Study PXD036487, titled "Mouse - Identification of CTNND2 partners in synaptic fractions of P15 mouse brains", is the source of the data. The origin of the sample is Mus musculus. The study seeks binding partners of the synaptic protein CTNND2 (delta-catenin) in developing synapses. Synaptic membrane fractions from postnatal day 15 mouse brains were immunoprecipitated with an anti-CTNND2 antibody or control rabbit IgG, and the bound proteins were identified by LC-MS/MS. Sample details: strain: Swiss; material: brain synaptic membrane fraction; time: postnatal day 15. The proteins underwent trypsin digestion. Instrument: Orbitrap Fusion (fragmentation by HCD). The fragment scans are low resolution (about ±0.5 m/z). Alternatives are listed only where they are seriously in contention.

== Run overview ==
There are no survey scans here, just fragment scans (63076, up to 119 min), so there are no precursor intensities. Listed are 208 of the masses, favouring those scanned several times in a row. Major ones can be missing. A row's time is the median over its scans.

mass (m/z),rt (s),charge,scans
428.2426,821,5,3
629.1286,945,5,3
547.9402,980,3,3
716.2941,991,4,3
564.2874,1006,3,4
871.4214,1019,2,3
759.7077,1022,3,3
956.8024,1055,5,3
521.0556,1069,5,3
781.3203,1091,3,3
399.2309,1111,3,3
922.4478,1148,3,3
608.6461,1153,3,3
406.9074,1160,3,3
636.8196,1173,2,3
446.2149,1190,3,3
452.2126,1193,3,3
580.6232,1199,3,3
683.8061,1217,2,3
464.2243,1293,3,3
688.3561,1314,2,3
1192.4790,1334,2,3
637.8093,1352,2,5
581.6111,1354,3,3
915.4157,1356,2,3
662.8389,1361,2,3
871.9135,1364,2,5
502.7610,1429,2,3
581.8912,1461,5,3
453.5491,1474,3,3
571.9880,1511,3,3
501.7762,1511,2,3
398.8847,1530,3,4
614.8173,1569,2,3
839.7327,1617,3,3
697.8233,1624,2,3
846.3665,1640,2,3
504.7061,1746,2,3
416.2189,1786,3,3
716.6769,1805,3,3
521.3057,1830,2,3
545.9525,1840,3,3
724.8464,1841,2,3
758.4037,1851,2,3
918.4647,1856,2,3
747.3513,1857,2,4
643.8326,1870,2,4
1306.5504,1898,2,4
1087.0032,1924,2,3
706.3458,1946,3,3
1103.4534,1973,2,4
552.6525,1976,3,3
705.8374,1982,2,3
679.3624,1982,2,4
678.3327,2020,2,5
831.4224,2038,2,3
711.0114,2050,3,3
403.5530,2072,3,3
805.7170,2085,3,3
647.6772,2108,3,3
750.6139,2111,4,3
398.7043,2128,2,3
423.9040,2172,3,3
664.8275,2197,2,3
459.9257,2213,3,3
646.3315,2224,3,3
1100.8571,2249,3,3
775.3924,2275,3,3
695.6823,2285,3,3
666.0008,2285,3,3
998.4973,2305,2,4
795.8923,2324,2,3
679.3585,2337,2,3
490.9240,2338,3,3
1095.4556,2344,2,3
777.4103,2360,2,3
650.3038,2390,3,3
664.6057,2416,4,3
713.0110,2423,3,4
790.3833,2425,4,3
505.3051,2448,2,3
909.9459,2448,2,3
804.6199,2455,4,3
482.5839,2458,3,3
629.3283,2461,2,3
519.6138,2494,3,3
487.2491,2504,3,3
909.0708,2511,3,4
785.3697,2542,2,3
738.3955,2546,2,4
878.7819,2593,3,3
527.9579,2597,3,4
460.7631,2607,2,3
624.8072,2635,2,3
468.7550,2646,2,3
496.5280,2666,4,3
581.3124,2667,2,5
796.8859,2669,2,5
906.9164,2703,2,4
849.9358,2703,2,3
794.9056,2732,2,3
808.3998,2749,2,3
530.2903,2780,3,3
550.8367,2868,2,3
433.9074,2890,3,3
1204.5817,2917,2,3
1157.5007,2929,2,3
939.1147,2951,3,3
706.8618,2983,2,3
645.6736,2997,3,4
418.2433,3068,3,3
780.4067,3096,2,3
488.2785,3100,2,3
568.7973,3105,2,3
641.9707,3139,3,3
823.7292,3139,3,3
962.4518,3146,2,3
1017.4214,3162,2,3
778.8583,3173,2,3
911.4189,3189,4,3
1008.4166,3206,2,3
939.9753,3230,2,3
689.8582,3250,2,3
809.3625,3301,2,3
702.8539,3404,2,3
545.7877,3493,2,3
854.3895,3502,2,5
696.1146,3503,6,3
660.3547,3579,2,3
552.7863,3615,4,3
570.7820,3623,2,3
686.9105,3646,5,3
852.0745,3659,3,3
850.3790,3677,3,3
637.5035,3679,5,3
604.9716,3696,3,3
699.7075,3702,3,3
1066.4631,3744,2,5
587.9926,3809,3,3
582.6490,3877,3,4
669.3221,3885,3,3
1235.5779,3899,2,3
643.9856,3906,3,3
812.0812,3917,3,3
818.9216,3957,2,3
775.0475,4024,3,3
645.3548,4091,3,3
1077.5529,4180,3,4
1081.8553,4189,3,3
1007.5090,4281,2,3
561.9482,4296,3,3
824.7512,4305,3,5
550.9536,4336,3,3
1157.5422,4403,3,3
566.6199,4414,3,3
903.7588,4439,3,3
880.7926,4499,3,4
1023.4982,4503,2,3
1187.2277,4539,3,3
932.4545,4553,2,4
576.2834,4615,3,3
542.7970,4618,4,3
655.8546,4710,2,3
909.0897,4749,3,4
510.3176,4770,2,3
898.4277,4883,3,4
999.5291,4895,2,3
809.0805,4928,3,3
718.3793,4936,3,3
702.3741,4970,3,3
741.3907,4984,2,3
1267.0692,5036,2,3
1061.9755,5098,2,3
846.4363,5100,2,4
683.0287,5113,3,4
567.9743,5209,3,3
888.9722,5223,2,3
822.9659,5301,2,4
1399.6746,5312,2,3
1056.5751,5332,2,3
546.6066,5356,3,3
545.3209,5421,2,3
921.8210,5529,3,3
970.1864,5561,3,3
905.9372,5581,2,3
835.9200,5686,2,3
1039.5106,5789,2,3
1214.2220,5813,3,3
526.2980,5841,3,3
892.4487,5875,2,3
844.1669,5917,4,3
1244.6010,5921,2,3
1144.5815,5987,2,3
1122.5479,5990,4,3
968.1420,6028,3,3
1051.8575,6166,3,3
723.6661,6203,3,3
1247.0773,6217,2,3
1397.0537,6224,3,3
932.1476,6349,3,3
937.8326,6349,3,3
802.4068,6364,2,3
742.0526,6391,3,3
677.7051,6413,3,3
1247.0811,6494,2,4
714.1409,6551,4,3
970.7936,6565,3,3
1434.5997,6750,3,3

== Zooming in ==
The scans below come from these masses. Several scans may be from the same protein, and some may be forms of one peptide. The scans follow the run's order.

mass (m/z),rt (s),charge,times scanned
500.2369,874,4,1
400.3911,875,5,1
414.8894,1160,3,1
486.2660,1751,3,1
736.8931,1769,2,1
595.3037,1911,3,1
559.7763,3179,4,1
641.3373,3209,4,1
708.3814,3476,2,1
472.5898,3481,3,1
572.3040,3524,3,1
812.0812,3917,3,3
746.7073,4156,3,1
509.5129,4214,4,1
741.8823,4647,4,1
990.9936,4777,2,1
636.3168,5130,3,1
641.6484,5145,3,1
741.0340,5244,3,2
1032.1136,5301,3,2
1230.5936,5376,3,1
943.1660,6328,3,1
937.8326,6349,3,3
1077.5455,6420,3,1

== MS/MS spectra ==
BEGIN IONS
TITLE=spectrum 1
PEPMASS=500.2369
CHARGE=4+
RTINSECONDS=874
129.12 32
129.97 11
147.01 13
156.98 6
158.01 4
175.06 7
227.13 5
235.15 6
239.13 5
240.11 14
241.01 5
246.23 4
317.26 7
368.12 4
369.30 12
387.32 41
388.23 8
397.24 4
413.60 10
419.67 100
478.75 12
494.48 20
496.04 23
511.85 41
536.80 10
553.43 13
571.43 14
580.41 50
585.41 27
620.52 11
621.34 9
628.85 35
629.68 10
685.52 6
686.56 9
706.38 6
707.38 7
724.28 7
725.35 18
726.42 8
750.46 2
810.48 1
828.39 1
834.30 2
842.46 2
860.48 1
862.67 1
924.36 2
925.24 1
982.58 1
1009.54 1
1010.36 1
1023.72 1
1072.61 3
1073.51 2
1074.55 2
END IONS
Identified fragments: 129.12 -> b_2++, 175.06 -> y_1, 239.13 -> b_2-H2O, 240.11 -> b_2-NH3, 246.23 -> y_2, 317.26 -> y_3, 368.12 -> b_3-H2O, 387.32 -> y_10+++, 419.67 -> y_11+++, 496.04 -> precursor-H2O++++, 511.85 -> y_9++, 571.43 -> y_10-H2O++, 580.41 -> y_10++, 628.85 -> y_11++, 686.56 -> y_12++, 724.28 -> b_6-H2O, 725.35 -> b_6-NH3, 726.42 -> b_6-NH3 13C, 750.46 -> y_13++
Potential peptides: {"QQELKDPHCRDEMAAAR": "99%"}
Protein: Catenin alpha-2 (Ctnna2, Q61301)

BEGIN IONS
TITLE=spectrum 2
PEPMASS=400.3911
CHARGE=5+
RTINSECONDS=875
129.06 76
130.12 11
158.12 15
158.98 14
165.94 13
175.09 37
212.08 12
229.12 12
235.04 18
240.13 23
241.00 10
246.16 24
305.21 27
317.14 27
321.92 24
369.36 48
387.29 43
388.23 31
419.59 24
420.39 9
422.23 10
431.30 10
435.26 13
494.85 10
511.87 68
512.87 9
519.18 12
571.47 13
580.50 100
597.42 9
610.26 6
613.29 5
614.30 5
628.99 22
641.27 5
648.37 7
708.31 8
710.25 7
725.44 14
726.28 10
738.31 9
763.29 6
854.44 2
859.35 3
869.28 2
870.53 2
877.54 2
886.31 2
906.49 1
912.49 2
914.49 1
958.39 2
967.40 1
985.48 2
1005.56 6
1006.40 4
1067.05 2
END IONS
Same neutral mass as scan 1, in a different charge state and at about the same time. Shared peaks include scan 1's y_1, y_2, y_3, y_9++, y_10++, y_10+++, y_11++ and y_11+++.
Identified fragments: 129.06 -> b_2++, 158.12 -> y_1-NH3, 175.09 -> y_1, 229.12 -> a_2 or y_2-NH3, 240.13 -> b_2-NH3, 246.16 -> y_2, 317.14 -> y_3, 387.29 -> y_10+++, 388.23 -> y_4, 419.59 -> y_11+++, 511.87 -> y_9++, 519.18 -> y_5, 571.47 -> y_10-H2O++, 580.50 -> y_10++, 610.26 -> b_5-NH3, 628.99 -> y_11++, 648.37 -> y_6, 763.29 -> y_7, 958.39 -> b_8-H2O
Potential peptides: {"QQELKDPHCRDEMAAAR": "99%"}
Protein: Catenin alpha-2 (Ctnna2, Q61301)

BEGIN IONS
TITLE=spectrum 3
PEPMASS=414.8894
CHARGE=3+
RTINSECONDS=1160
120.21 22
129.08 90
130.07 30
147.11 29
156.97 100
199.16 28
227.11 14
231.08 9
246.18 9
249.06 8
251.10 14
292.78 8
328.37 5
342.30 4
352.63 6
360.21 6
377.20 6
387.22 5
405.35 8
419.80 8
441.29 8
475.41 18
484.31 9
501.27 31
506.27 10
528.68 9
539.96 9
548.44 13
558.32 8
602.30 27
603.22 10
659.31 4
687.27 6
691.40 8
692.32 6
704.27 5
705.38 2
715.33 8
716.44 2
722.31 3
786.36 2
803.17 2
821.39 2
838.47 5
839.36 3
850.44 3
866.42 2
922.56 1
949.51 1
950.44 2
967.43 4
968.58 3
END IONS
Identified fragments: 129.08 -> y_1-H2O, 147.11 -> y_1, 246.18 -> y_2, 387.22 -> b_3-H2O, 405.35 -> b_3, 419.80 -> y_7++, 475.41 -> y_8-H2O++, 484.31 -> y_8++, 506.27 -> y_4, 539.96 -> b_9-H2O++ or y_9-NH3++, 548.44 -> y_9++, 691.40 -> y_6, 838.47 -> y_7, 839.36 -> y_7 13C, 866.42 -> b_7, 967.43 -> y_8, 968.58 -> y_8 13C
Potential peptides: {"FKEFGKEMVK": "99%"}
Protein: Catenin alpha-2 (Ctnna2, Q61301)

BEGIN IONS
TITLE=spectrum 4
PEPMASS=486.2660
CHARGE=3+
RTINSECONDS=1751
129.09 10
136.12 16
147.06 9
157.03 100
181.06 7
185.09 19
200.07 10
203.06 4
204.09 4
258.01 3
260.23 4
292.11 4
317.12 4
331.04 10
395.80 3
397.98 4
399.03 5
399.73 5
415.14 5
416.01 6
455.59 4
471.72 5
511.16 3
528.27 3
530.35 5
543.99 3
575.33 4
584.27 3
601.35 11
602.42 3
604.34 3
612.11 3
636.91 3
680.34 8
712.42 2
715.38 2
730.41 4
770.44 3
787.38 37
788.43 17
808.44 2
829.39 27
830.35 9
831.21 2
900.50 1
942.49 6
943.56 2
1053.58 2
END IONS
Identified fragments: 129.09 -> y_1-H2O, 147.06 -> y_1, 157.03 -> a_2, 185.09 -> b_2, 200.07 -> y_2-H2O, 415.14 -> y_7++, 471.72 -> y_8++, 604.34 -> y_5, 636.91 -> y_11++, 829.39 -> y_7, 830.35 -> y_7 13C, 942.49 -> y_8, 943.56 -> y_8 13C
Potential peptides: {"AIMAQLPQEEKAK": "90%"}
Protein: Catenin alpha-2 (Ctnna2, Q61301)

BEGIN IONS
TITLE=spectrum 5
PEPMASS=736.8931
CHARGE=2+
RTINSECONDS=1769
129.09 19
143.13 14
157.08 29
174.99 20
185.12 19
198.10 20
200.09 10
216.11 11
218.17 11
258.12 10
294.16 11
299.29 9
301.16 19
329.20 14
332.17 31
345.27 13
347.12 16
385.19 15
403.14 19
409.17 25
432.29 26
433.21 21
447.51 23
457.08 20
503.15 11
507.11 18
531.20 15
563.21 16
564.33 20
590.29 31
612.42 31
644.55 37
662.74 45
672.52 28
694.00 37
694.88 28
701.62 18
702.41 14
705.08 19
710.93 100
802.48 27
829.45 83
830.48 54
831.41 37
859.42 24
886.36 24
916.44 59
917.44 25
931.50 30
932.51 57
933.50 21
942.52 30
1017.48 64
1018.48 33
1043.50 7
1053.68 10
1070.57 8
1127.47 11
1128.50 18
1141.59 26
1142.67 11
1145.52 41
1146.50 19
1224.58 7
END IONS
Against scan 4, the neutral mass is about 16.00 Da heavier. Shared peaks include scan 4's b_2, y_7 and y_8.
Identified fragments: 129.09 -> y_1-H2O, 157.08 -> a_2, 185.12 -> b_2, 200.09 -> y_2-H2O, 218.17 -> y_2, 329.20 -> y_3-NH3, 332.17 -> b_3, 385.19 -> b_4-H2O, 403.14 -> b_4, 531.20 -> b_5, 701.62 -> y_12++, 829.45 -> y_7, 830.48 -> y_7 13C, 942.52 -> y_8, 1070.57 -> y_9, 1127.47 -> b_10, 1141.59 -> y_10, 1142.67 -> y_10 13C
Potential peptides: {"AIM[Oxidation]AQLPQEEKAK": "99%"}
Protein: Catenin alpha-2 (Ctnna2, Q61301)

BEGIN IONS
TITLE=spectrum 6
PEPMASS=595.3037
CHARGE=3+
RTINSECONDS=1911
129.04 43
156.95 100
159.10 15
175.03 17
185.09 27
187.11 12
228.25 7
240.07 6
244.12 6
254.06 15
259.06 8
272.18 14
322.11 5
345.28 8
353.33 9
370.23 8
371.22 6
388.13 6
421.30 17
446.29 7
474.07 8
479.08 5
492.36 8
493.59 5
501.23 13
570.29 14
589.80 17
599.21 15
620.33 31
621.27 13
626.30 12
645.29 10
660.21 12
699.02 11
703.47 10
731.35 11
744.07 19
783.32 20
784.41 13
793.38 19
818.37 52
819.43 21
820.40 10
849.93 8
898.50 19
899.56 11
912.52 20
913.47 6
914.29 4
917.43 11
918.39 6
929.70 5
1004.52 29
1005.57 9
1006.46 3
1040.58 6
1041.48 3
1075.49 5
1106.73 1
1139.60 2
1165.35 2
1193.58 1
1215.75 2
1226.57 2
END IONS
Identified fragments: 156.95 -> y_1-H2O, 175.03 -> y_1, 259.06 -> b_3, 322.11 -> y_2, 370.23 -> b_4-H2O, 388.13 -> b_4, 421.30 -> y_3, 492.36 -> b_9-H2O++, 501.23 -> b_9++, 570.29 -> y_9++, 620.33 -> y_5, 621.27 -> y_5 13C, 645.29 -> b_6, 699.02 -> y_11++, 783.32 -> y_6, 784.41 -> y_6 13C, 912.52 -> y_7, 913.47 -> y_7 13C, 1040.58 -> y_8, 1041.48 -> y_8 13C, 1139.60 -> y_9
Potential peptides: {"SGNEKEVKEYAQVFR": "99%"}
Protein: Catenin alpha-2 (Ctnna2, Q61301)

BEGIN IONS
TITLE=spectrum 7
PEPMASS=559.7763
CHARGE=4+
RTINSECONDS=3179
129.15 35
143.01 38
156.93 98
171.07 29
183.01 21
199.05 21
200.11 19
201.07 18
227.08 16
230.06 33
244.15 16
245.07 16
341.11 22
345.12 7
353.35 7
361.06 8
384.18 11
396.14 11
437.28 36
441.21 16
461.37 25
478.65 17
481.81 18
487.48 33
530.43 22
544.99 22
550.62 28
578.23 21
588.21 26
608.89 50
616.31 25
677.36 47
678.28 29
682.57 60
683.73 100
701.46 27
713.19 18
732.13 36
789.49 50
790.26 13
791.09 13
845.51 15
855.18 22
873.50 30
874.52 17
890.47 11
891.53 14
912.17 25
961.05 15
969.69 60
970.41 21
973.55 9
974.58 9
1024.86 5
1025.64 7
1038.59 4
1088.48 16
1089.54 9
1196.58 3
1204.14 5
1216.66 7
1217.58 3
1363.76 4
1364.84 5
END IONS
Identified fragments: 143.01 -> a_2, 171.07 -> b_2, 384.18 -> y_3-H2O, 396.14 -> b_4-H2O, 437.28 -> b_8++, 487.48 -> y_7++, 530.43 -> y_4, 544.99 -> y_8++, 608.89 -> y_9++, 682.57 -> y_10++, 713.19 -> y_17+++, 732.13 -> y_11++, 789.49 -> y_12++ or b_13++, 845.51 -> y_6, 855.18 -> y_13++, 873.50 -> b_8, 874.52 -> b_8 13C, 912.17 -> y_14++, 969.69 -> y_15++, 973.55 -> y_7, 1088.48 -> y_8, 1089.54 -> y_8 13C, 1216.66 -> y_9, 1217.58 -> y_9 13C, 1363.76 -> y_10
Potential peptides: {"VAQDNMDVFKDQWEKQVR": "99%"}
Protein: Catenin alpha-2 (Ctnna2, Q61301)

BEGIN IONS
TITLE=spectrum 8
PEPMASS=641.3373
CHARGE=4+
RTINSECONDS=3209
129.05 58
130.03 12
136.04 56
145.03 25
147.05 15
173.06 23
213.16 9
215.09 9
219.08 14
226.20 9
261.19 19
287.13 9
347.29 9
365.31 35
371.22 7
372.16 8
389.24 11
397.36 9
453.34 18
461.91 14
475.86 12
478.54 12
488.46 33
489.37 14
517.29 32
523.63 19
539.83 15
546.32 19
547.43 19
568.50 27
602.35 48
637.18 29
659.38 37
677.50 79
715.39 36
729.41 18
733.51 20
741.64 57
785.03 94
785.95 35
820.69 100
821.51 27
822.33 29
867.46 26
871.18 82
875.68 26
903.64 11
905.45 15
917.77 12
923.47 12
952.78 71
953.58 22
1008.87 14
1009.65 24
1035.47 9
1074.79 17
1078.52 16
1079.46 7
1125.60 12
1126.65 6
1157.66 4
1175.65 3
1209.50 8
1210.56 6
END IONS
Identified fragments: 136.04 -> Y immonium, 215.09 -> a_2, 226.20 -> b_2-NH3, 347.29 -> y_3, 365.31 -> y_7++, 517.29 -> y_5, 546.32 -> b_5, 568.50 -> y_10++, 637.18 -> precursor-H2O++++, 659.38 -> b_6, 677.50 -> y_12++, 729.41 -> y_7, 741.64 -> y_13++, 785.03 -> y_14++, 820.69 -> y_15++, 822.33 -> b_7, 871.18 -> y_16++, 905.45 -> b_8-H2O, 917.77 -> b_16++, 923.47 -> b_8, 952.78 -> y_17++, 1008.87 -> y_18++, 1074.79 -> y_19++, 1209.50 -> b_11, 1210.56 -> b_11 13C
Potential peptides: {"KNATMLYTASQAFLRHPDVAATR": "99%"}
Protein: Catenin alpha-2 (Ctnna2, Q61301)

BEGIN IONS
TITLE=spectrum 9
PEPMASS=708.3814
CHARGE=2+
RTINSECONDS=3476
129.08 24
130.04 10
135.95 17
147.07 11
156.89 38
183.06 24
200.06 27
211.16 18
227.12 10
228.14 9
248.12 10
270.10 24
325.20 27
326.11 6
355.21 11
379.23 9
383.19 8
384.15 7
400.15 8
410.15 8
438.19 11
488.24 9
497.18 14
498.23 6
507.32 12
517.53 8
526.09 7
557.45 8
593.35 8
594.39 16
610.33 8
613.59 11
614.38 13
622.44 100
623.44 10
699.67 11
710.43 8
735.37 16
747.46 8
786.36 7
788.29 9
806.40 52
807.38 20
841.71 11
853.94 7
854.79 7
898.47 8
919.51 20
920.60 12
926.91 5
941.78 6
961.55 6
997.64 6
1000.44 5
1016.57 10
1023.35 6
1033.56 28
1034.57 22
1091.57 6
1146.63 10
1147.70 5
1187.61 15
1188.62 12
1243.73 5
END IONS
Identified fragments: 129.08 -> y_1-H2O, 147.07 -> y_1, 248.12 -> y_2, 270.10 -> b_3, 355.21 -> a_4, 379.23 -> y_3, 383.19 -> b_4, 497.18 -> b_5, 498.23 -> b_5 13C, 507.32 -> y_4, 517.53 -> y_9++, 593.35 -> b_6-NH3, 610.33 -> b_6, 622.44 -> y_5 or y_11++, 699.67 -> precursor-H2O++, 735.37 -> y_6, 806.40 -> y_7, 807.38 -> y_7 13C, 919.51 -> y_8, 920.60 -> y_8 13C, 1016.57 -> y_9-NH3, 1033.56 -> y_9, 1034.57 -> y_9 13C, 1146.63 -> y_10, 1147.70 -> y_10 13C, 1243.73 -> y_11
Potential peptides: {"GDPLNIAIDKMTK": "99%"}
Protein: Catenin alpha-2 (Ctnna2, Q61301)

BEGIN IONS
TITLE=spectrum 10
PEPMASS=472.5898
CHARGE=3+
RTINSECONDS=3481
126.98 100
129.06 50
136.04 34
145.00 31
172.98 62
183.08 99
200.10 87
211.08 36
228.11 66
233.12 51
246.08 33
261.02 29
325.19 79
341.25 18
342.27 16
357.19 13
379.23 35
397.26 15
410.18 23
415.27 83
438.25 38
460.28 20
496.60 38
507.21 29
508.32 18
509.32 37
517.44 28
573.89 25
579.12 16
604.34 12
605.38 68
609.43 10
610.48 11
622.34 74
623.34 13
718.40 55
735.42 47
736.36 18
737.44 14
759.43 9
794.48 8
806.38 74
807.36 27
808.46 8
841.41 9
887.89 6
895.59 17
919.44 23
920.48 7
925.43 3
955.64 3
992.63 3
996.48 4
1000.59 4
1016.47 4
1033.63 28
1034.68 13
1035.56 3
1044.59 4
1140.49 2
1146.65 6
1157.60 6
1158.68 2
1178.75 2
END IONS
Same neutral mass as scan 9, in a different charge state and at about the same time. Recurring here: scan 9's y_3, y_4, y_6, y_7, y_8, y_9, y_9++ and y_10.
Identified fragments: 129.06 -> y_1-H2O, 145.00 -> a_2, 172.98 -> b_2, 246.08 -> y_6+++, 341.25 -> b_7++, 379.23 -> y_3, 415.27 -> y_11+++, 460.28 -> y_8++, 507.21 -> y_4, 517.44 -> y_9++, 573.89 -> y_10++, 604.34 -> y_5-H2O, 610.48 -> b_6, 622.34 -> y_5, 623.34 -> y_5 13C, 735.42 -> y_6, 736.36 -> y_6 13C, 794.48 -> b_8, 806.38 -> y_7, 807.36 -> y_7 13C, 919.44 -> y_8, 920.48 -> y_8 13C, 1016.47 -> y_9-NH3, 1033.63 -> y_9, 1034.68 -> y_9 13C, 1146.65 -> y_10
Potential peptides: {"GDPLNIAIDKMTK": "99%"}
Protein: Catenin alpha-2 (Ctnna2, Q61301)

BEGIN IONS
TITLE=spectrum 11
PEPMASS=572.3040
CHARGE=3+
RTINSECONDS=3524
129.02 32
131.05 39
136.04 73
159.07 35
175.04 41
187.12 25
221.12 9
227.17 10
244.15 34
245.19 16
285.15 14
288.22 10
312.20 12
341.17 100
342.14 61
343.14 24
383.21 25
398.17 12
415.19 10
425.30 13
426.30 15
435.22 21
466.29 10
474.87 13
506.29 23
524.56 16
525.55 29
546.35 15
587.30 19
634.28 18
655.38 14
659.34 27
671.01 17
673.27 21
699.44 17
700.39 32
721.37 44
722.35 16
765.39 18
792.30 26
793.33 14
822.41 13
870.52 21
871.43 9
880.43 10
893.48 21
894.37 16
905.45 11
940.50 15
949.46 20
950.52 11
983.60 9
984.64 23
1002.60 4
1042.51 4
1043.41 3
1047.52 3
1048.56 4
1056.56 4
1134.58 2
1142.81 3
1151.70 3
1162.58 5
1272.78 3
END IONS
Against scan 8, the neutral mass is about 847.43 Da lighter. Recurring here: scan 8's b_5, b_6 and b_7.
Identified fragments: 136.04 -> Y immonium, 175.04 -> y_1, 288.22 -> y_2, 398.17 -> b_4-NH3, 415.19 -> b_4, 435.22 -> y_3, 506.29 -> y_4, 546.35 -> b_5, 634.28 -> y_5, 659.34 -> b_6, 721.37 -> y_6, 722.35 -> y_6 13C, 792.30 -> y_7, 793.33 -> y_7 13C, 822.41 -> b_7, 893.48 -> y_8, 905.45 -> b_8-H2O, 1056.56 -> y_9, 1151.70 -> y_10-H2O
Potential peptides: {"KNATMLYTASQAFLR": "99%"}
Protein: Catenin alpha-2 (Ctnna2, Q61301)

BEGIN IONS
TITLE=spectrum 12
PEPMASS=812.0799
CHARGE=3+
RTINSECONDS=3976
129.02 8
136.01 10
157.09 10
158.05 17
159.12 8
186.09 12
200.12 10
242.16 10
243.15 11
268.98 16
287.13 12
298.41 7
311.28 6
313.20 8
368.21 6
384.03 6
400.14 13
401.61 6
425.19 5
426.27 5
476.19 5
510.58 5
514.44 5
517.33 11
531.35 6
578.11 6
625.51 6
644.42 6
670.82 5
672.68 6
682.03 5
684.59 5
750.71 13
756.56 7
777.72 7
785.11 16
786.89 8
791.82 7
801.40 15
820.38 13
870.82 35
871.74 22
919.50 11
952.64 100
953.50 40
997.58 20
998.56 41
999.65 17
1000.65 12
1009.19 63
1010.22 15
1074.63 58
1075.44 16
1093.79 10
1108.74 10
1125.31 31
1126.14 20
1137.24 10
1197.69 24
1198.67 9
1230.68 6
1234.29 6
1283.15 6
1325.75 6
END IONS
Compared with scan 8, the neutral mass is about 128.10 Da lighter. Shared peaks include scan 8's y_5, y_15++, y_16++, y_17++ and y_19++. Moved by the same mass: that scan's b_6 to 531.35 (b_5 here).
Identified fragments: 136.01 -> Y immonium, 157.09 -> y_1-H2O, 158.05 -> a_2 or y_1-NH3, 186.09 -> b_2, 287.13 -> b_3, 400.14 -> b_4-H2O or y_4-H2O, 517.33 -> y_5, 531.35 -> b_5, 750.71 -> y_20+++, 785.11 -> y_14++ or b_14++, 820.38 -> y_15++, 870.82 -> y_16++, 952.64 -> y_17++, 1009.19 -> y_18++ or b_18++, 1074.63 -> y_19++, 1125.31 -> y_20++
Potential peptides: {"NATMLYTASQAFLRHPDVAATR": "90%"}
Protein: Catenin alpha-2 (Ctnna2, Q61301)

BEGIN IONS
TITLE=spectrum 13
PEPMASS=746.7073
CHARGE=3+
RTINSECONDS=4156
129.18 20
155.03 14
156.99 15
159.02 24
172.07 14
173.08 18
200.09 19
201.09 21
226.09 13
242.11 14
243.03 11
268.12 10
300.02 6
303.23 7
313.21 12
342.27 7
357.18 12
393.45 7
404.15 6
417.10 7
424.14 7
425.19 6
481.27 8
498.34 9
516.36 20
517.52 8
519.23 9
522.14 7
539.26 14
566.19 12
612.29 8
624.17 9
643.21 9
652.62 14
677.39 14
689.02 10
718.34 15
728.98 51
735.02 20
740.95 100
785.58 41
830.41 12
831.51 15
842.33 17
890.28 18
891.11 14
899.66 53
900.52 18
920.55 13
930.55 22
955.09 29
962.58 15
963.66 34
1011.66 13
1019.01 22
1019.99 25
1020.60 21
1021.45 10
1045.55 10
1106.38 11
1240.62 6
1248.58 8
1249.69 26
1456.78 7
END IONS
Identified fragments: 129.18 -> y_1-H2O, 172.07 -> a_2, 200.09 -> b_2, 313.21 -> b_3, 404.15 -> y_3, 417.10 -> y_7++, 424.14 -> b_4-NH3, 539.26 -> y_9++ or b_5-NH3, 718.34 -> y_6, 728.98 -> y_12++, 740.95 -> precursor-H2O+++, 785.58 -> y_13++, 842.33 -> y_14++, 899.66 -> y_15++, 963.66 -> y_16++, 1019.99 -> y_17++, 1240.62 -> y_10, 1456.78 -> y_12
Potential peptides: {"QALQDLLSEYMNNTGRKEK": "99%"}
Protein: Catenin alpha-2 (Ctnna2, Q61301)

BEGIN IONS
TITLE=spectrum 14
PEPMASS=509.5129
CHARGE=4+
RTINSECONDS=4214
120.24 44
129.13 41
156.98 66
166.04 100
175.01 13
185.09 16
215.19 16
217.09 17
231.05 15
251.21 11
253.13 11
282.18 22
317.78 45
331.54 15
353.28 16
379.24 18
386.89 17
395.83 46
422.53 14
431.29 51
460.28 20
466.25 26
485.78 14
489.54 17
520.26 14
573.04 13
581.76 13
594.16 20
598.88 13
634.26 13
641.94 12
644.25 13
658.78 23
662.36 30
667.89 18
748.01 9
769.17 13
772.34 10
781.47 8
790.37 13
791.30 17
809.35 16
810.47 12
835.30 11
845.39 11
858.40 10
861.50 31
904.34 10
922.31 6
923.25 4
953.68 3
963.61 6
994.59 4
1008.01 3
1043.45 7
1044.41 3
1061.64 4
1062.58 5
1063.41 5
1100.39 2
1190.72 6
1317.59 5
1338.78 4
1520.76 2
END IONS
Identified fragments: 120.24 -> F immonium, 166.04 -> y_1, 253.13 -> y_2, 282.18 -> b_5++, 331.54 -> b_6++, 379.24 -> b_3, 395.83 -> b_7++, 431.29 -> b_8++, 466.25 -> b_4, 489.54 -> b_13+++, 662.36 -> b_6, 769.17 -> b_14++, 772.34 -> b_7-H2O, 790.37 -> b_7, 845.39 -> y_7, 861.50 -> b_8, 1043.45 -> y_9-H2O, 1061.64 -> b_10, 1190.72 -> b_11
Potential peptides: {"KHISPVQALSEFKAMDSF": "99%"}
Protein: Catenin alpha-2 (Ctnna2, Q61301)

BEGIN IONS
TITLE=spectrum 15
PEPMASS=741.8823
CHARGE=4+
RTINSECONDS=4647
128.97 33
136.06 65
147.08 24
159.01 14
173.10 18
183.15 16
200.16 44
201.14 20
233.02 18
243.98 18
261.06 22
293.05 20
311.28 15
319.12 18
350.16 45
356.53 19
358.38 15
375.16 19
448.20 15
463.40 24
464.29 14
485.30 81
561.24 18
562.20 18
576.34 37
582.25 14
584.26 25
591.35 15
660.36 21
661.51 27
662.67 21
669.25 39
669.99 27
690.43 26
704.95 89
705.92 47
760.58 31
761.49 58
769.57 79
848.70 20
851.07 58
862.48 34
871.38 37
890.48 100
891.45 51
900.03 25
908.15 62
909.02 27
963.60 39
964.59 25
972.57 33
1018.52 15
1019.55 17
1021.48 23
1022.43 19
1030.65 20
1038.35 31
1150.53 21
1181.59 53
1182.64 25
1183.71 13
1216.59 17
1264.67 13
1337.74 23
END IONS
Identified fragments: 128.97 -> y_1-H2O, 136.06 -> Y immonium, 147.08 -> y_1, 319.12 -> y_3, 350.16 -> b_3, 448.20 -> y_4, 463.40 -> b_4, 561.24 -> y_5, 576.34 -> b_5, 591.35 -> y_10++, 660.36 -> y_6, 669.25 -> y_12++, 690.43 -> b_6, 704.95 -> y_13++, 761.49 -> b_7, 769.57 -> y_14++, 851.07 -> y_15++, 862.48 -> a_8, 890.48 -> b_8, 891.45 -> b_8 13C, 908.15 -> y_16++, 972.57 -> y_17++, 1018.52 -> y_9, 1021.48 -> b_9, 1022.43 -> b_9 13C, 1038.35 -> y_18++, 1150.53 -> b_10, 1181.59 -> y_10, 1182.64 -> y_10 13C, 1264.67 -> b_11, 1337.74 -> y_12
Potential peptides: {"VIHIINAEMENYEAGVYTEKVLEATK": "99%"}
Protein: Catenin alpha-2 (Ctnna2, Q61301)

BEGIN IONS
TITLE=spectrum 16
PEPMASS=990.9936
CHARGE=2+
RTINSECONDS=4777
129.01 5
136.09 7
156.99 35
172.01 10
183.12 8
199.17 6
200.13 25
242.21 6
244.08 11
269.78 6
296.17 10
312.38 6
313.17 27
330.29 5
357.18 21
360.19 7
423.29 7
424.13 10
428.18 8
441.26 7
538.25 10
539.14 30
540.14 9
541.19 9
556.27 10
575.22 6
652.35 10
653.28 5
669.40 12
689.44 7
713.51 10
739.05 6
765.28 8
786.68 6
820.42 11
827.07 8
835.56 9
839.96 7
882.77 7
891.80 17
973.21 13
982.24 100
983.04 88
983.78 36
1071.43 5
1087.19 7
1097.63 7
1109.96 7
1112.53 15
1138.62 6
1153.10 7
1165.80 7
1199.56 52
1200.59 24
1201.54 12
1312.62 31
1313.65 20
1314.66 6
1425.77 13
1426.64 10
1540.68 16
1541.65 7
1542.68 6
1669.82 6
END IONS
Compared with scan 13, the neutral mass is about 257.13 Da lighter. Recurring here: scan 13's b_2 and b_3. Moved by the same mass, divided by the ion's charge: scan 13's y_12 to 1199.56 (y_10 here), y_14++ to 713.51 (y_12++ here), y_17++ to 891.80 (y_15++ here).
Identified fragments: 136.09 -> Y immonium, 172.01 -> a_2, 183.12 -> b_2-NH3, 200.13 -> b_2, 296.17 -> b_3-NH3, 313.17 -> b_3, 360.19 -> y_3, 423.29 -> b_4-H2O, 424.13 -> b_4-NH3, 441.26 -> b_4, 538.25 -> b_5-H2O, 539.14 -> b_5-NH3, 540.14 -> b_5-NH3 13C, 556.27 -> b_5, 575.22 -> y_5, 652.35 -> b_6-NH3, 653.28 -> b_6-NH3 13C, 669.40 -> b_6, 689.44 -> y_6, 713.51 -> y_12++, 765.28 -> b_7-NH3, 820.42 -> y_7, 891.80 -> y_15++, 982.24 -> precursor-H2O++, 1112.53 -> y_9, 1199.56 -> y_10, 1200.59 -> y_10 13C, 1312.62 -> y_11, 1313.65 -> y_11 13C, 1425.77 -> y_12, 1426.64 -> y_12 13C, 1540.68 -> y_13, 1541.65 -> y_13 13C
Potential peptides: {"QALQDLLSEYMNNTGRK": "99%"}
Protein: Catenin alpha-2 (Ctnna2, Q61301)

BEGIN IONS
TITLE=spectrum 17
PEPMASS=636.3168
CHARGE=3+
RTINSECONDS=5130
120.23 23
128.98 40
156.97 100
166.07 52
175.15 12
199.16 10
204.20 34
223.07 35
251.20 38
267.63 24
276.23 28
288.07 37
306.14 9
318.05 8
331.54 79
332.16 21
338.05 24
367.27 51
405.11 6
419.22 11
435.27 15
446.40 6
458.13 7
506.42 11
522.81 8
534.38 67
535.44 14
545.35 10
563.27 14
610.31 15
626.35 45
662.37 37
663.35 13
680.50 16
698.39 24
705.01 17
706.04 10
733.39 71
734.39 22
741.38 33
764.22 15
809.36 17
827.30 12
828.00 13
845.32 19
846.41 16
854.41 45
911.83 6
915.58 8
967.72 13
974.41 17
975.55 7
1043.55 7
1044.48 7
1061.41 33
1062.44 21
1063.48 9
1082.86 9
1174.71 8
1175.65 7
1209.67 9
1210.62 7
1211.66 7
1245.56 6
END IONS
Compared with scan 14, the neutral mass is about 128.09 Da lighter. Recurring here: scan 14's y_1 and y_7. Shifted by that mass, divided by the ion's charge: that scan's b_3 to 251.20 (b_2 here), b_4 to 338.05 (b_3 here), b_6 to 534.38 (b_5 here), b_6++ to 267.63 (b_5++ here), b_7 to 662.37 (b_6 here).
Identified fragments: 120.23 -> F immonium, 166.07 -> y_1, 223.07 -> a_2, 251.20 -> b_2, 267.63 -> b_5++, 331.54 -> b_6++, 338.05 -> b_3, 367.27 -> b_7++, 435.27 -> b_4, 458.13 -> b_9-H2O++, 534.38 -> b_5, 535.44 -> b_5 13C, 662.37 -> b_6, 663.35 -> b_6 13C, 698.39 -> y_6, 705.01 -> b_13++, 733.39 -> b_7, 734.39 -> b_7 13C, 827.30 -> y_7-H2O, 828.00 -> b_15++, 845.32 -> y_7, 915.58 -> b_9-H2O, 974.41 -> y_8, 975.55 -> y_8 13C, 1043.55 -> y_9-H2O, 1061.41 -> y_9, 1174.71 -> y_10, 1209.67 -> b_11, 1210.62 -> b_11 13C, 1245.56 -> y_11
Potential peptides: {"HISPVQALSEFKAMDSF": "99%"}
Protein: Catenin alpha-2 (Ctnna2, Q61301)

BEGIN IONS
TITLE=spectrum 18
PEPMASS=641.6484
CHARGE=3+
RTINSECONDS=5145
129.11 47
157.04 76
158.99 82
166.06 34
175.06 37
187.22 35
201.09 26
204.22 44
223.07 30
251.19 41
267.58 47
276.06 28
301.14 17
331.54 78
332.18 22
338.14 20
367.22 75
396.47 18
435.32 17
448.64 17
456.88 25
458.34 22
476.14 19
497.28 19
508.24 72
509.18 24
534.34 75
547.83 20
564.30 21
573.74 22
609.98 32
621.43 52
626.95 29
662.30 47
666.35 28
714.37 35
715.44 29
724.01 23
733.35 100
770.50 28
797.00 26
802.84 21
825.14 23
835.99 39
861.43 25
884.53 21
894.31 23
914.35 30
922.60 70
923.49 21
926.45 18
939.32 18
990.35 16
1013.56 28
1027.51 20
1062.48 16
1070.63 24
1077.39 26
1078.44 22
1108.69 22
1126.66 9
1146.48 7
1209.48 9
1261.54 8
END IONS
Against scan 17, the neutral mass is about 15.99 Da heavier. Shared peaks include that scan's b_4, b_5, b_5++, b_6, b_6++, b_7, b_7++ and y_1. Moved by the same mass, divided by the ion's charge: scan 17's b_15++ to 835.99, y_6 to 714.37, y_7 to 861.43, y_8 to 990.35, y_9 to 1077.39.
Identified fragments: 166.06 -> y_1, 223.07 -> a_2, 251.19 -> b_2, 267.58 -> b_5++, 331.54 -> b_6++, 338.14 -> b_3, 367.22 -> b_7++, 435.32 -> b_4, 458.34 -> b_9-H2O++, 534.34 -> b_5, 662.30 -> b_6, 714.37 -> y_6, 733.35 -> b_7, 835.99 -> b_15++, 861.43 -> y_7, 884.53 -> y_16-H2O++, 990.35 -> y_8, 1062.48 -> b_10, 1077.39 -> y_9, 1078.44 -> y_9 13C, 1261.54 -> y_11
Potential peptides: {"HISPVQALSEFKAM[Oxidation]DSF": "99%"}
Protein: Catenin alpha-2 (Ctnna2, Q61301)

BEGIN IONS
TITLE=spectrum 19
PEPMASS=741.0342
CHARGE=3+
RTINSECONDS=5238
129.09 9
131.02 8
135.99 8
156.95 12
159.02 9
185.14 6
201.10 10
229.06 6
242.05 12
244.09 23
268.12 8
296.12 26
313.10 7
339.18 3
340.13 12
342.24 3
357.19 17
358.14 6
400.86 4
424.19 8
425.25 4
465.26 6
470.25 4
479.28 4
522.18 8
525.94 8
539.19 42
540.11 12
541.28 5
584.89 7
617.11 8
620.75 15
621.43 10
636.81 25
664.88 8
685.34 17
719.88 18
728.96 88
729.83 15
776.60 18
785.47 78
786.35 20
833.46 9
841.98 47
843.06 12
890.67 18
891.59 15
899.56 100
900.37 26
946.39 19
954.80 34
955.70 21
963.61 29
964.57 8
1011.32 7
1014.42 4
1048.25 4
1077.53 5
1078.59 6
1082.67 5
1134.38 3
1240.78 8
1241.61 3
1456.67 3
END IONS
Compared with scan 13, the neutral mass is about 17.02 Da lighter. Recurring here: that scan's y_10, y_12, y_12++, y_13++, y_14++, y_15++ and y_16++. Moved by the same mass: that scan's b_3 to 296.12.
Identified fragments: 129.09 -> y_1-H2O, 135.99 -> Y immonium, 268.12 -> a_3, 296.12 -> b_3, 424.19 -> b_4, 522.18 -> b_5-NH3, 539.19 -> b_5 or y_9++, 617.11 -> y_5, 620.75 -> y_10++, 685.34 -> y_11++, 719.88 -> y_12-H2O++, 728.96 -> y_12++, 776.60 -> y_13-H2O++, 785.47 -> y_13++, 841.98 -> y_14++, 890.67 -> y_15-H2O++, 899.56 -> y_15++, 946.39 -> y_8, 954.80 -> y_16-H2O++ or y_16-NH3++, 963.61 -> y_16++, 1077.53 -> y_9, 1240.78 -> y_10, 1241.61 -> y_10 13C, 1456.67 -> y_12
Potential peptides: {"[Gln->pyro-Glu]-QALQDLLSEYMNNTGRKEK": "99%"}
Protein: Catenin alpha-2 (Ctnna2, Q61301)

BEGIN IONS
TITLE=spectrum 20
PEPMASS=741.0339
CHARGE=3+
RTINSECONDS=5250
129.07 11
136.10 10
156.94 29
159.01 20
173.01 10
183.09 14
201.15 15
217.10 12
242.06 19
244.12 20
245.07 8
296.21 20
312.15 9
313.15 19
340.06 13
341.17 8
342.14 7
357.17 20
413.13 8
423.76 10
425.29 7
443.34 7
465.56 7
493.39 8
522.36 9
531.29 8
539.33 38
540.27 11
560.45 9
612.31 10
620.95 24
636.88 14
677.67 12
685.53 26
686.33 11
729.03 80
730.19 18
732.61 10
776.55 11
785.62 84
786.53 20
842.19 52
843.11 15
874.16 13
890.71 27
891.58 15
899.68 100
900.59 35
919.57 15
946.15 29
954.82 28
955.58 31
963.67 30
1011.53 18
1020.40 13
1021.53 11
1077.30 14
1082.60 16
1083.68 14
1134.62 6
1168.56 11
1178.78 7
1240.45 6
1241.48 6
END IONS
Same precursor as scan 19 and at about the same time. Recurring here: scan 19's y_10, y_10++, y_11++, y_12++, y_13++, y_14++, y_15++ and y_16++.
Identified fragments: 129.07 -> y_1-H2O, 136.10 -> Y immonium, 183.09 -> b_2, 296.21 -> b_3, 539.33 -> b_5 or y_9++, 560.45 -> y_4, 620.95 -> y_10++, 685.53 -> y_11++, 729.03 -> y_12++, 776.55 -> y_13-H2O++, 785.62 -> y_13++, 842.19 -> y_14++, 890.71 -> y_15-H2O++, 899.68 -> y_15++, 963.67 -> y_16++, 1020.40 -> y_17++, 1240.45 -> y_10, 1241.48 -> y_10 13C
Potential peptides: {"[Gln->pyro-Glu]-QALQDLLSEYMNNTGRKEK": "99%"}
Protein: Catenin alpha-2 (Ctnna2, Q61301)

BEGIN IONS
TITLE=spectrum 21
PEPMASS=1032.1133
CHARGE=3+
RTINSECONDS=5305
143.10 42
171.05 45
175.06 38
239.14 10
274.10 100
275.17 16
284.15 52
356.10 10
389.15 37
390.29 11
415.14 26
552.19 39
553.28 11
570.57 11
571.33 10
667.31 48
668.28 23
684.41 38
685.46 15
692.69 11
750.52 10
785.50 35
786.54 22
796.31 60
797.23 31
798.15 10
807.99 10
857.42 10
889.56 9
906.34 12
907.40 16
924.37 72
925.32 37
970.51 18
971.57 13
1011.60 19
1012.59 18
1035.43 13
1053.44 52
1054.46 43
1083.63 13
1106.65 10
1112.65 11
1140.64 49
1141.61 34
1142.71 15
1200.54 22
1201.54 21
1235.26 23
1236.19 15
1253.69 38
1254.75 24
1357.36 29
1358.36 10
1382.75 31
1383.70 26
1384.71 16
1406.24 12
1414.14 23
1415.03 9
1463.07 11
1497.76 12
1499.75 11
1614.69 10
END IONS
Identified fragments: 143.10 -> a_2, 171.05 -> b_2, 175.06 -> y_1, 274.10 -> y_2, 284.15 -> b_3, 389.15 -> y_3, 390.29 -> y_3 13C, 415.14 -> b_4, 552.19 -> y_4, 553.28 -> y_4 13C, 667.31 -> y_5, 668.28 -> y_5 13C, 684.41 -> b_6, 685.46 -> b_6 13C, 750.52 -> y_12-H3PO4++, 785.50 -> b_7, 786.54 -> b_7 13C, 796.31 -> y_6, 797.23 -> y_6 13C, 807.99 -> y_13-H3PO4++, 906.34 -> y_7-H2O, 907.40 -> y_7-NH3, 924.37 -> y_7, 925.32 -> y_7 13C, 1011.60 -> b_9, 1035.43 -> y_8-H2O, 1053.44 -> y_8, 1054.46 -> y_8 13C, 1106.65 -> y_18-H3PO4++ or y_17++, 1140.64 -> b_10, 1141.61 -> b_10 13C, 1200.54 -> y_9, 1201.54 -> y_9 13C, 1235.26 -> y_20-H3PO4++, 1253.69 -> b_11, 1254.75 -> b_11 13C, 1382.75 -> b_12, 1383.70 -> b_12 13C, 1406.24 -> y_22++, 1463.07 -> y_23++ or y_24-H3PO4++, 1497.76 -> b_13
Potential peptides: {"AVLMIRTPEELEDDS[Phospho]DFEQEDYDVR": "95%"}
Protein: Catenin alpha-2 (Ctnna2, Q61301)

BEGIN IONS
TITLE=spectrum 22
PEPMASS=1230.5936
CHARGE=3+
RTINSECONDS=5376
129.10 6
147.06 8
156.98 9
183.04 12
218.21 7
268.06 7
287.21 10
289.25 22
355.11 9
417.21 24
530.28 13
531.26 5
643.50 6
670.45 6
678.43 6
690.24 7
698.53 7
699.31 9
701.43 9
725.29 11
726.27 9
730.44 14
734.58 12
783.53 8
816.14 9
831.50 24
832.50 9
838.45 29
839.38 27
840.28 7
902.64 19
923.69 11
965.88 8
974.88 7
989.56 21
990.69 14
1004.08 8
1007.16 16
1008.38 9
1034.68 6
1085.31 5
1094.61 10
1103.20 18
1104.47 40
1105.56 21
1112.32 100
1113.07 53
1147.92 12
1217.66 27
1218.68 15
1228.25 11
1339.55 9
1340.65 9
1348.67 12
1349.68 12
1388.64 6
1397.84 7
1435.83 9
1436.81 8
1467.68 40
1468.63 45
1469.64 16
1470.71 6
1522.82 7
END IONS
Identified fragments: 129.10 -> y_1-H2O, 147.06 -> y_1, 218.21 -> y_2, 287.21 -> b_3, 289.25 -> y_3, 417.21 -> y_4, 530.28 -> y_5, 531.26 -> y_5 13C, 643.50 -> y_6, 670.45 -> b_13++, 699.31 -> b_14++, 725.29 -> b_7, 730.44 -> y_7, 734.58 -> b_15++, 831.50 -> y_8, 832.50 -> y_8 13C, 838.45 -> b_8, 902.64 -> y_9 or b_19-H2O++, 989.56 -> y_10, 990.69 -> y_10 13C, 1007.16 -> y_21++, 1103.20 -> y_23-H2O++, 1104.47 -> y_11, 1105.56 -> y_11 13C, 1112.32 -> y_23++, 1147.92 -> y_24++, 1217.66 -> y_12, 1218.68 -> y_12 13C, 1228.25 -> b_26-H2O++, 1339.55 -> b_13, 1340.65 -> b_13 13C, 1348.67 -> y_13, 1349.68 -> y_13 13C, 1435.83 -> y_14, 1436.81 -> y_14 13C, 1467.68 -> b_15, 1468.63 -> b_15 13C, 1522.82 -> y_15
Potential peptides: {"ASQLSTHLPTCAEGAPIGSGSSDSSMLDSATSLIQAAK": "99%"}
Protein: Catenin alpha-2 (Ctnna2, Q61301)

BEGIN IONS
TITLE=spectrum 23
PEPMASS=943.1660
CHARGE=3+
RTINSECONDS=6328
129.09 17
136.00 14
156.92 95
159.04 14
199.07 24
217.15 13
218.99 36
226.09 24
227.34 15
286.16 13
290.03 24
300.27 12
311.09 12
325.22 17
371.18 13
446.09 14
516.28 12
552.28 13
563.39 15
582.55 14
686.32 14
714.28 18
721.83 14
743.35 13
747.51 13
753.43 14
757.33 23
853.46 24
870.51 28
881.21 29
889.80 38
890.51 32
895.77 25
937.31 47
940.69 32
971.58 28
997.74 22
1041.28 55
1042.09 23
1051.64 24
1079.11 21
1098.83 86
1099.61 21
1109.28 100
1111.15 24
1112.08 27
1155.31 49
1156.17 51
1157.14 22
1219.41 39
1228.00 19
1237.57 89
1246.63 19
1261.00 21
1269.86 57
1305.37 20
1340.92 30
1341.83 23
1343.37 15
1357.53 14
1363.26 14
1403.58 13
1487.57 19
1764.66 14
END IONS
Identified fragments: 129.09 -> y_1-H2O, 217.15 -> y_2-NH3, 218.99 -> b_2, 290.03 -> b_3, 686.32 -> y_6, 747.51 -> b_7, 757.33 -> y_7, 853.46 -> y_8-NH3, 870.51 -> y_8, 889.80 -> y_17++, 937.31 -> precursor-H2O+++, 940.69 -> y_18++, 971.58 -> y_9, 997.74 -> y_19++, 1041.28 -> y_20++, 1098.83 -> y_21++, 1155.31 -> y_22++, 1219.41 -> y_23++, 1269.86 -> y_24++, 1305.37 -> y_25++, 1340.92 -> y_26++ or y_13, 1487.57 -> b_14
Potential peptides: {"M[Oxidation]AATQIDSLCPQVINAALTLAARPQSK": "99%"}
Protein: Catenin alpha-2 (Ctnna2, Q61301)

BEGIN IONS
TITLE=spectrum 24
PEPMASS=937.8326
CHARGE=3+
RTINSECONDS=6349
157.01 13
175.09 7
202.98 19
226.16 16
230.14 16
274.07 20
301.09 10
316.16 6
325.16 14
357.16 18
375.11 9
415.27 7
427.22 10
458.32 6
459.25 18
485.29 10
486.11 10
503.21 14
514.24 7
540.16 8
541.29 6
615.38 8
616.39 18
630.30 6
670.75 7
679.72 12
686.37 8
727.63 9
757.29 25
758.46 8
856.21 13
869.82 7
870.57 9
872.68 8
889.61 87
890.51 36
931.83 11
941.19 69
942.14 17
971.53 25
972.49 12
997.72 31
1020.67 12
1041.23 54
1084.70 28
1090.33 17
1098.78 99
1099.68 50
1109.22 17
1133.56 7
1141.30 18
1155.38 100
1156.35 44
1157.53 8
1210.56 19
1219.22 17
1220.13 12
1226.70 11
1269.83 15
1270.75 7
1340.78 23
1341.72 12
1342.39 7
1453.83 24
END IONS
Compared with scan 23, this peptide measures about 16.00 Da lighter. Shared peaks include scan 23's y_9, y_17++, y_19++, y_20++, y_21++, y_22++, y_23++ and y_24++. Moved by the same mass: scan 23's b_2 to 202.98, b_3 to 274.07.
Identified fragments: 175.09 -> a_2, 202.98 -> b_2, 230.14 -> y_4++, 274.07 -> b_3, 357.16 -> b_4-H2O, 375.11 -> b_4, 459.25 -> y_4, 485.29 -> b_5-H2O or y_14+++, 503.21 -> b_5, 615.38 -> y_5, 616.39 -> b_6, 630.30 -> b_12++, 679.72 -> b_13++, 686.37 -> y_6, 727.63 -> y_14++ or b_14-H2O++, 757.29 -> y_7, 758.46 -> y_7 13C, 870.57 -> y_8, 889.61 -> y_17++, 941.19 -> y_18++, 971.53 -> y_9, 972.49 -> y_9 13C, 997.72 -> y_19++, 1041.23 -> y_20++, 1084.70 -> y_10, 1098.78 -> y_21++, 1155.38 -> y_22++, 1219.22 -> y_23++, 1226.70 -> y_12, 1269.83 -> y_24++, 1340.78 -> y_13 or y_26++, 1453.83 -> y_14
Potential peptides: {"MAATQIDSLCPQVINAALTLAARPQSK": "99%"}
Protein: Catenin alpha-2 (Ctnna2, Q61301)

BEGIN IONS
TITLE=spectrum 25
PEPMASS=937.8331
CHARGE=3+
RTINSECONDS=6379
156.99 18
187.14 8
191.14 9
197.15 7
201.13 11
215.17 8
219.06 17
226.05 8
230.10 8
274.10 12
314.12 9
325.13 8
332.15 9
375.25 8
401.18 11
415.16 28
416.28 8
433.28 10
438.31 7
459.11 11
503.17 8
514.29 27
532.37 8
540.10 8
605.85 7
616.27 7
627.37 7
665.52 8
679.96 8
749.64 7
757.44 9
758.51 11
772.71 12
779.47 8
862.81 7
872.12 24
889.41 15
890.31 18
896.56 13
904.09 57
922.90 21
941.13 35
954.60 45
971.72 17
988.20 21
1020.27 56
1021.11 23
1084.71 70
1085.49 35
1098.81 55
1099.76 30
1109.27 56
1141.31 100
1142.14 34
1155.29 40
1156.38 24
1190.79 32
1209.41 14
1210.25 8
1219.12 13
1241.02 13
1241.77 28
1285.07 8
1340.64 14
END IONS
Same precursor as scan 24 and at about the same time. Recurring here: scan 24's y_4, y_4++, y_7, y_10, y_18++, y_21++, y_22++ and y_23++.
Identified fragments: 230.10 -> y_4++, 274.10 -> b_3, 375.25 -> b_4, 459.11 -> y_4, 503.17 -> b_5, 616.27 -> b_6, 665.52 -> y_19+++, 679.96 -> b_13++, 757.44 -> y_7, 941.13 -> y_18++, 954.60 -> y_9-NH3, 971.72 -> y_9 or b_19++, 1084.71 -> y_10, 1098.81 -> y_21++, 1155.29 -> y_22++, 1219.12 -> y_23++
Potential peptides: {"MAATQIDSLCPQVINAALTLAARPQSK": "90%"}
Protein: Catenin alpha-2 (Ctnna2, Q61301)

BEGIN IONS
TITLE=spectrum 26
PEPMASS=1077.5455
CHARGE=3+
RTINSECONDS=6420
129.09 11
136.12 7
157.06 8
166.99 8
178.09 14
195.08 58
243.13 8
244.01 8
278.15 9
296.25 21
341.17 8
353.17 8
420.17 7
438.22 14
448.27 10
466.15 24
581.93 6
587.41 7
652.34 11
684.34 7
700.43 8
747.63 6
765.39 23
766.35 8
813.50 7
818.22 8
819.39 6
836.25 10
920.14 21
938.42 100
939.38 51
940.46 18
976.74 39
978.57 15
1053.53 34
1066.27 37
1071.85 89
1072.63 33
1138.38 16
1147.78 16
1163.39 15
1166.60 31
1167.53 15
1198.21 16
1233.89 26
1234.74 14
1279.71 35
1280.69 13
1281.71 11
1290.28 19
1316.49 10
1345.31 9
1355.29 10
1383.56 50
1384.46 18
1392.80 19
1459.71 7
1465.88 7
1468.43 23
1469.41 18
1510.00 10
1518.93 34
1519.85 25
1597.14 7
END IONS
Identified fragments: 157.06 -> y_1-H2O, 178.09 -> b_2-NH3, 195.08 -> b_2, 278.15 -> b_3-H2O, 296.25 -> b_3, 353.17 -> b_4, 438.22 -> a_5, 448.27 -> b_5-H2O, 466.15 -> b_5, 652.34 -> b_7, 765.39 -> b_8, 766.35 -> b_8 13C, 818.22 -> y_14++, 920.14 -> b_18++, 938.42 -> y_8, 939.38 -> y_8 13C, 976.74 -> b_19++, 978.57 -> b_11, 1053.53 -> y_9, 1071.85 -> precursor-H2O+++, 1138.38 -> b_22-H2O++, 1166.60 -> y_10, 1167.53 -> y_10 13C, 1198.21 -> y_21++, 1233.89 -> y_22++, 1279.71 -> y_11, 1280.69 -> y_11 13C, 1290.28 -> y_23++, 1383.56 -> y_25++, 1392.80 -> y_12, 1468.43 -> y_27++, 1510.00 -> y_28-H2O++, 1518.93 -> y_28++
Potential peptides: {"GHTGIGELAAALNEFDNKIILDPMTFSEAR": "90%"}
Protein: Catenin alpha-2 (Ctnna2, Q61301)

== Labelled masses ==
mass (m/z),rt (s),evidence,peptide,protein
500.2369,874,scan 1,QQELKDPHCRDEMAAAR,Ctnna2
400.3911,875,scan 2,QQELKDPHCRDEMAAAR,Ctnna2
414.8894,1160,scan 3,FKEFGKEMVK,Ctnna2
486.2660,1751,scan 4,AIMAQLPQEEKAK,Ctnna2
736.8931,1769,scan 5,AIM[Oxidation]AQLPQEEKAK,Ctnna2
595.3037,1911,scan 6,SGNEKEVKEYAQVFR,Ctnna2
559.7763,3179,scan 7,VAQDNMDVFKDQWEKQVR,Ctnna2
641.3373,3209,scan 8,KNATMLYTASQAFLRHPDVAATR,Ctnna2
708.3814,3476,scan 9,GDPLNIAIDKMTK,Ctnna2
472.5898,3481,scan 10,GDPLNIAIDKMTK,Ctnna2
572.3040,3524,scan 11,KNATMLYTASQAFLR,Ctnna2
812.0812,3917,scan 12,NATMLYTASQAFLRHPDVAATR,Ctnna2
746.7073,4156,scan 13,QALQDLLSEYMNNTGRKEK,Ctnna2
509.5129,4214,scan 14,KHISPVQALSEFKAMDSF,Ctnna2
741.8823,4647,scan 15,VIHIINAEMENYEAGVYTEKVLEATK,Ctnna2
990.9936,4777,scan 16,QALQDLLSEYMNNTGRK,Ctnna2
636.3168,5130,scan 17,HISPVQALSEFKAMDSF,Ctnna2
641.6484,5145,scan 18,HISPVQALSEFKAM[Oxidation]DSF,Ctnna2
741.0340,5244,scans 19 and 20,[Gln->pyro-Glu]-QALQDLLSEYMNNTGRKEK,Ctnna2
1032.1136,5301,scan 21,AVLMIRTPEELEDDS[Phospho]DFEQEDYDVR,Ctnna2
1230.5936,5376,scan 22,ASQLSTHLPTCAEGAPIGSGSSDSSMLDSATSLIQAAK,Ctnna2
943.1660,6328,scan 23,M[Oxidation]AATQIDSLCPQVINAALTLAARPQSK,Ctnna2
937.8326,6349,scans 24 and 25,MAATQIDSLCPQVINAALTLAARPQSK,Ctnna2
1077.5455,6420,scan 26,GHTGIGELAAALNEFDNKIILDPMTFSEAR,Ctnna2

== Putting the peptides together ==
- Scans 1, 2, 3, 4, 5, 6, 7, 8, 9, 10, 11, 12, 13, 14, 15, 16, 17, 18, 19, 20, 21, 22, 23, 24, 25 and 26: 18 peptides of Catenin alpha-2 (Ctnna2, Q61301). These scans cover residues 176-185, 194-210, 215-237, 269-298, 340-371, 408-422, 450-494, 550-575, 626-650, 670-682, 833-870 and 936-953 of its 953 residues.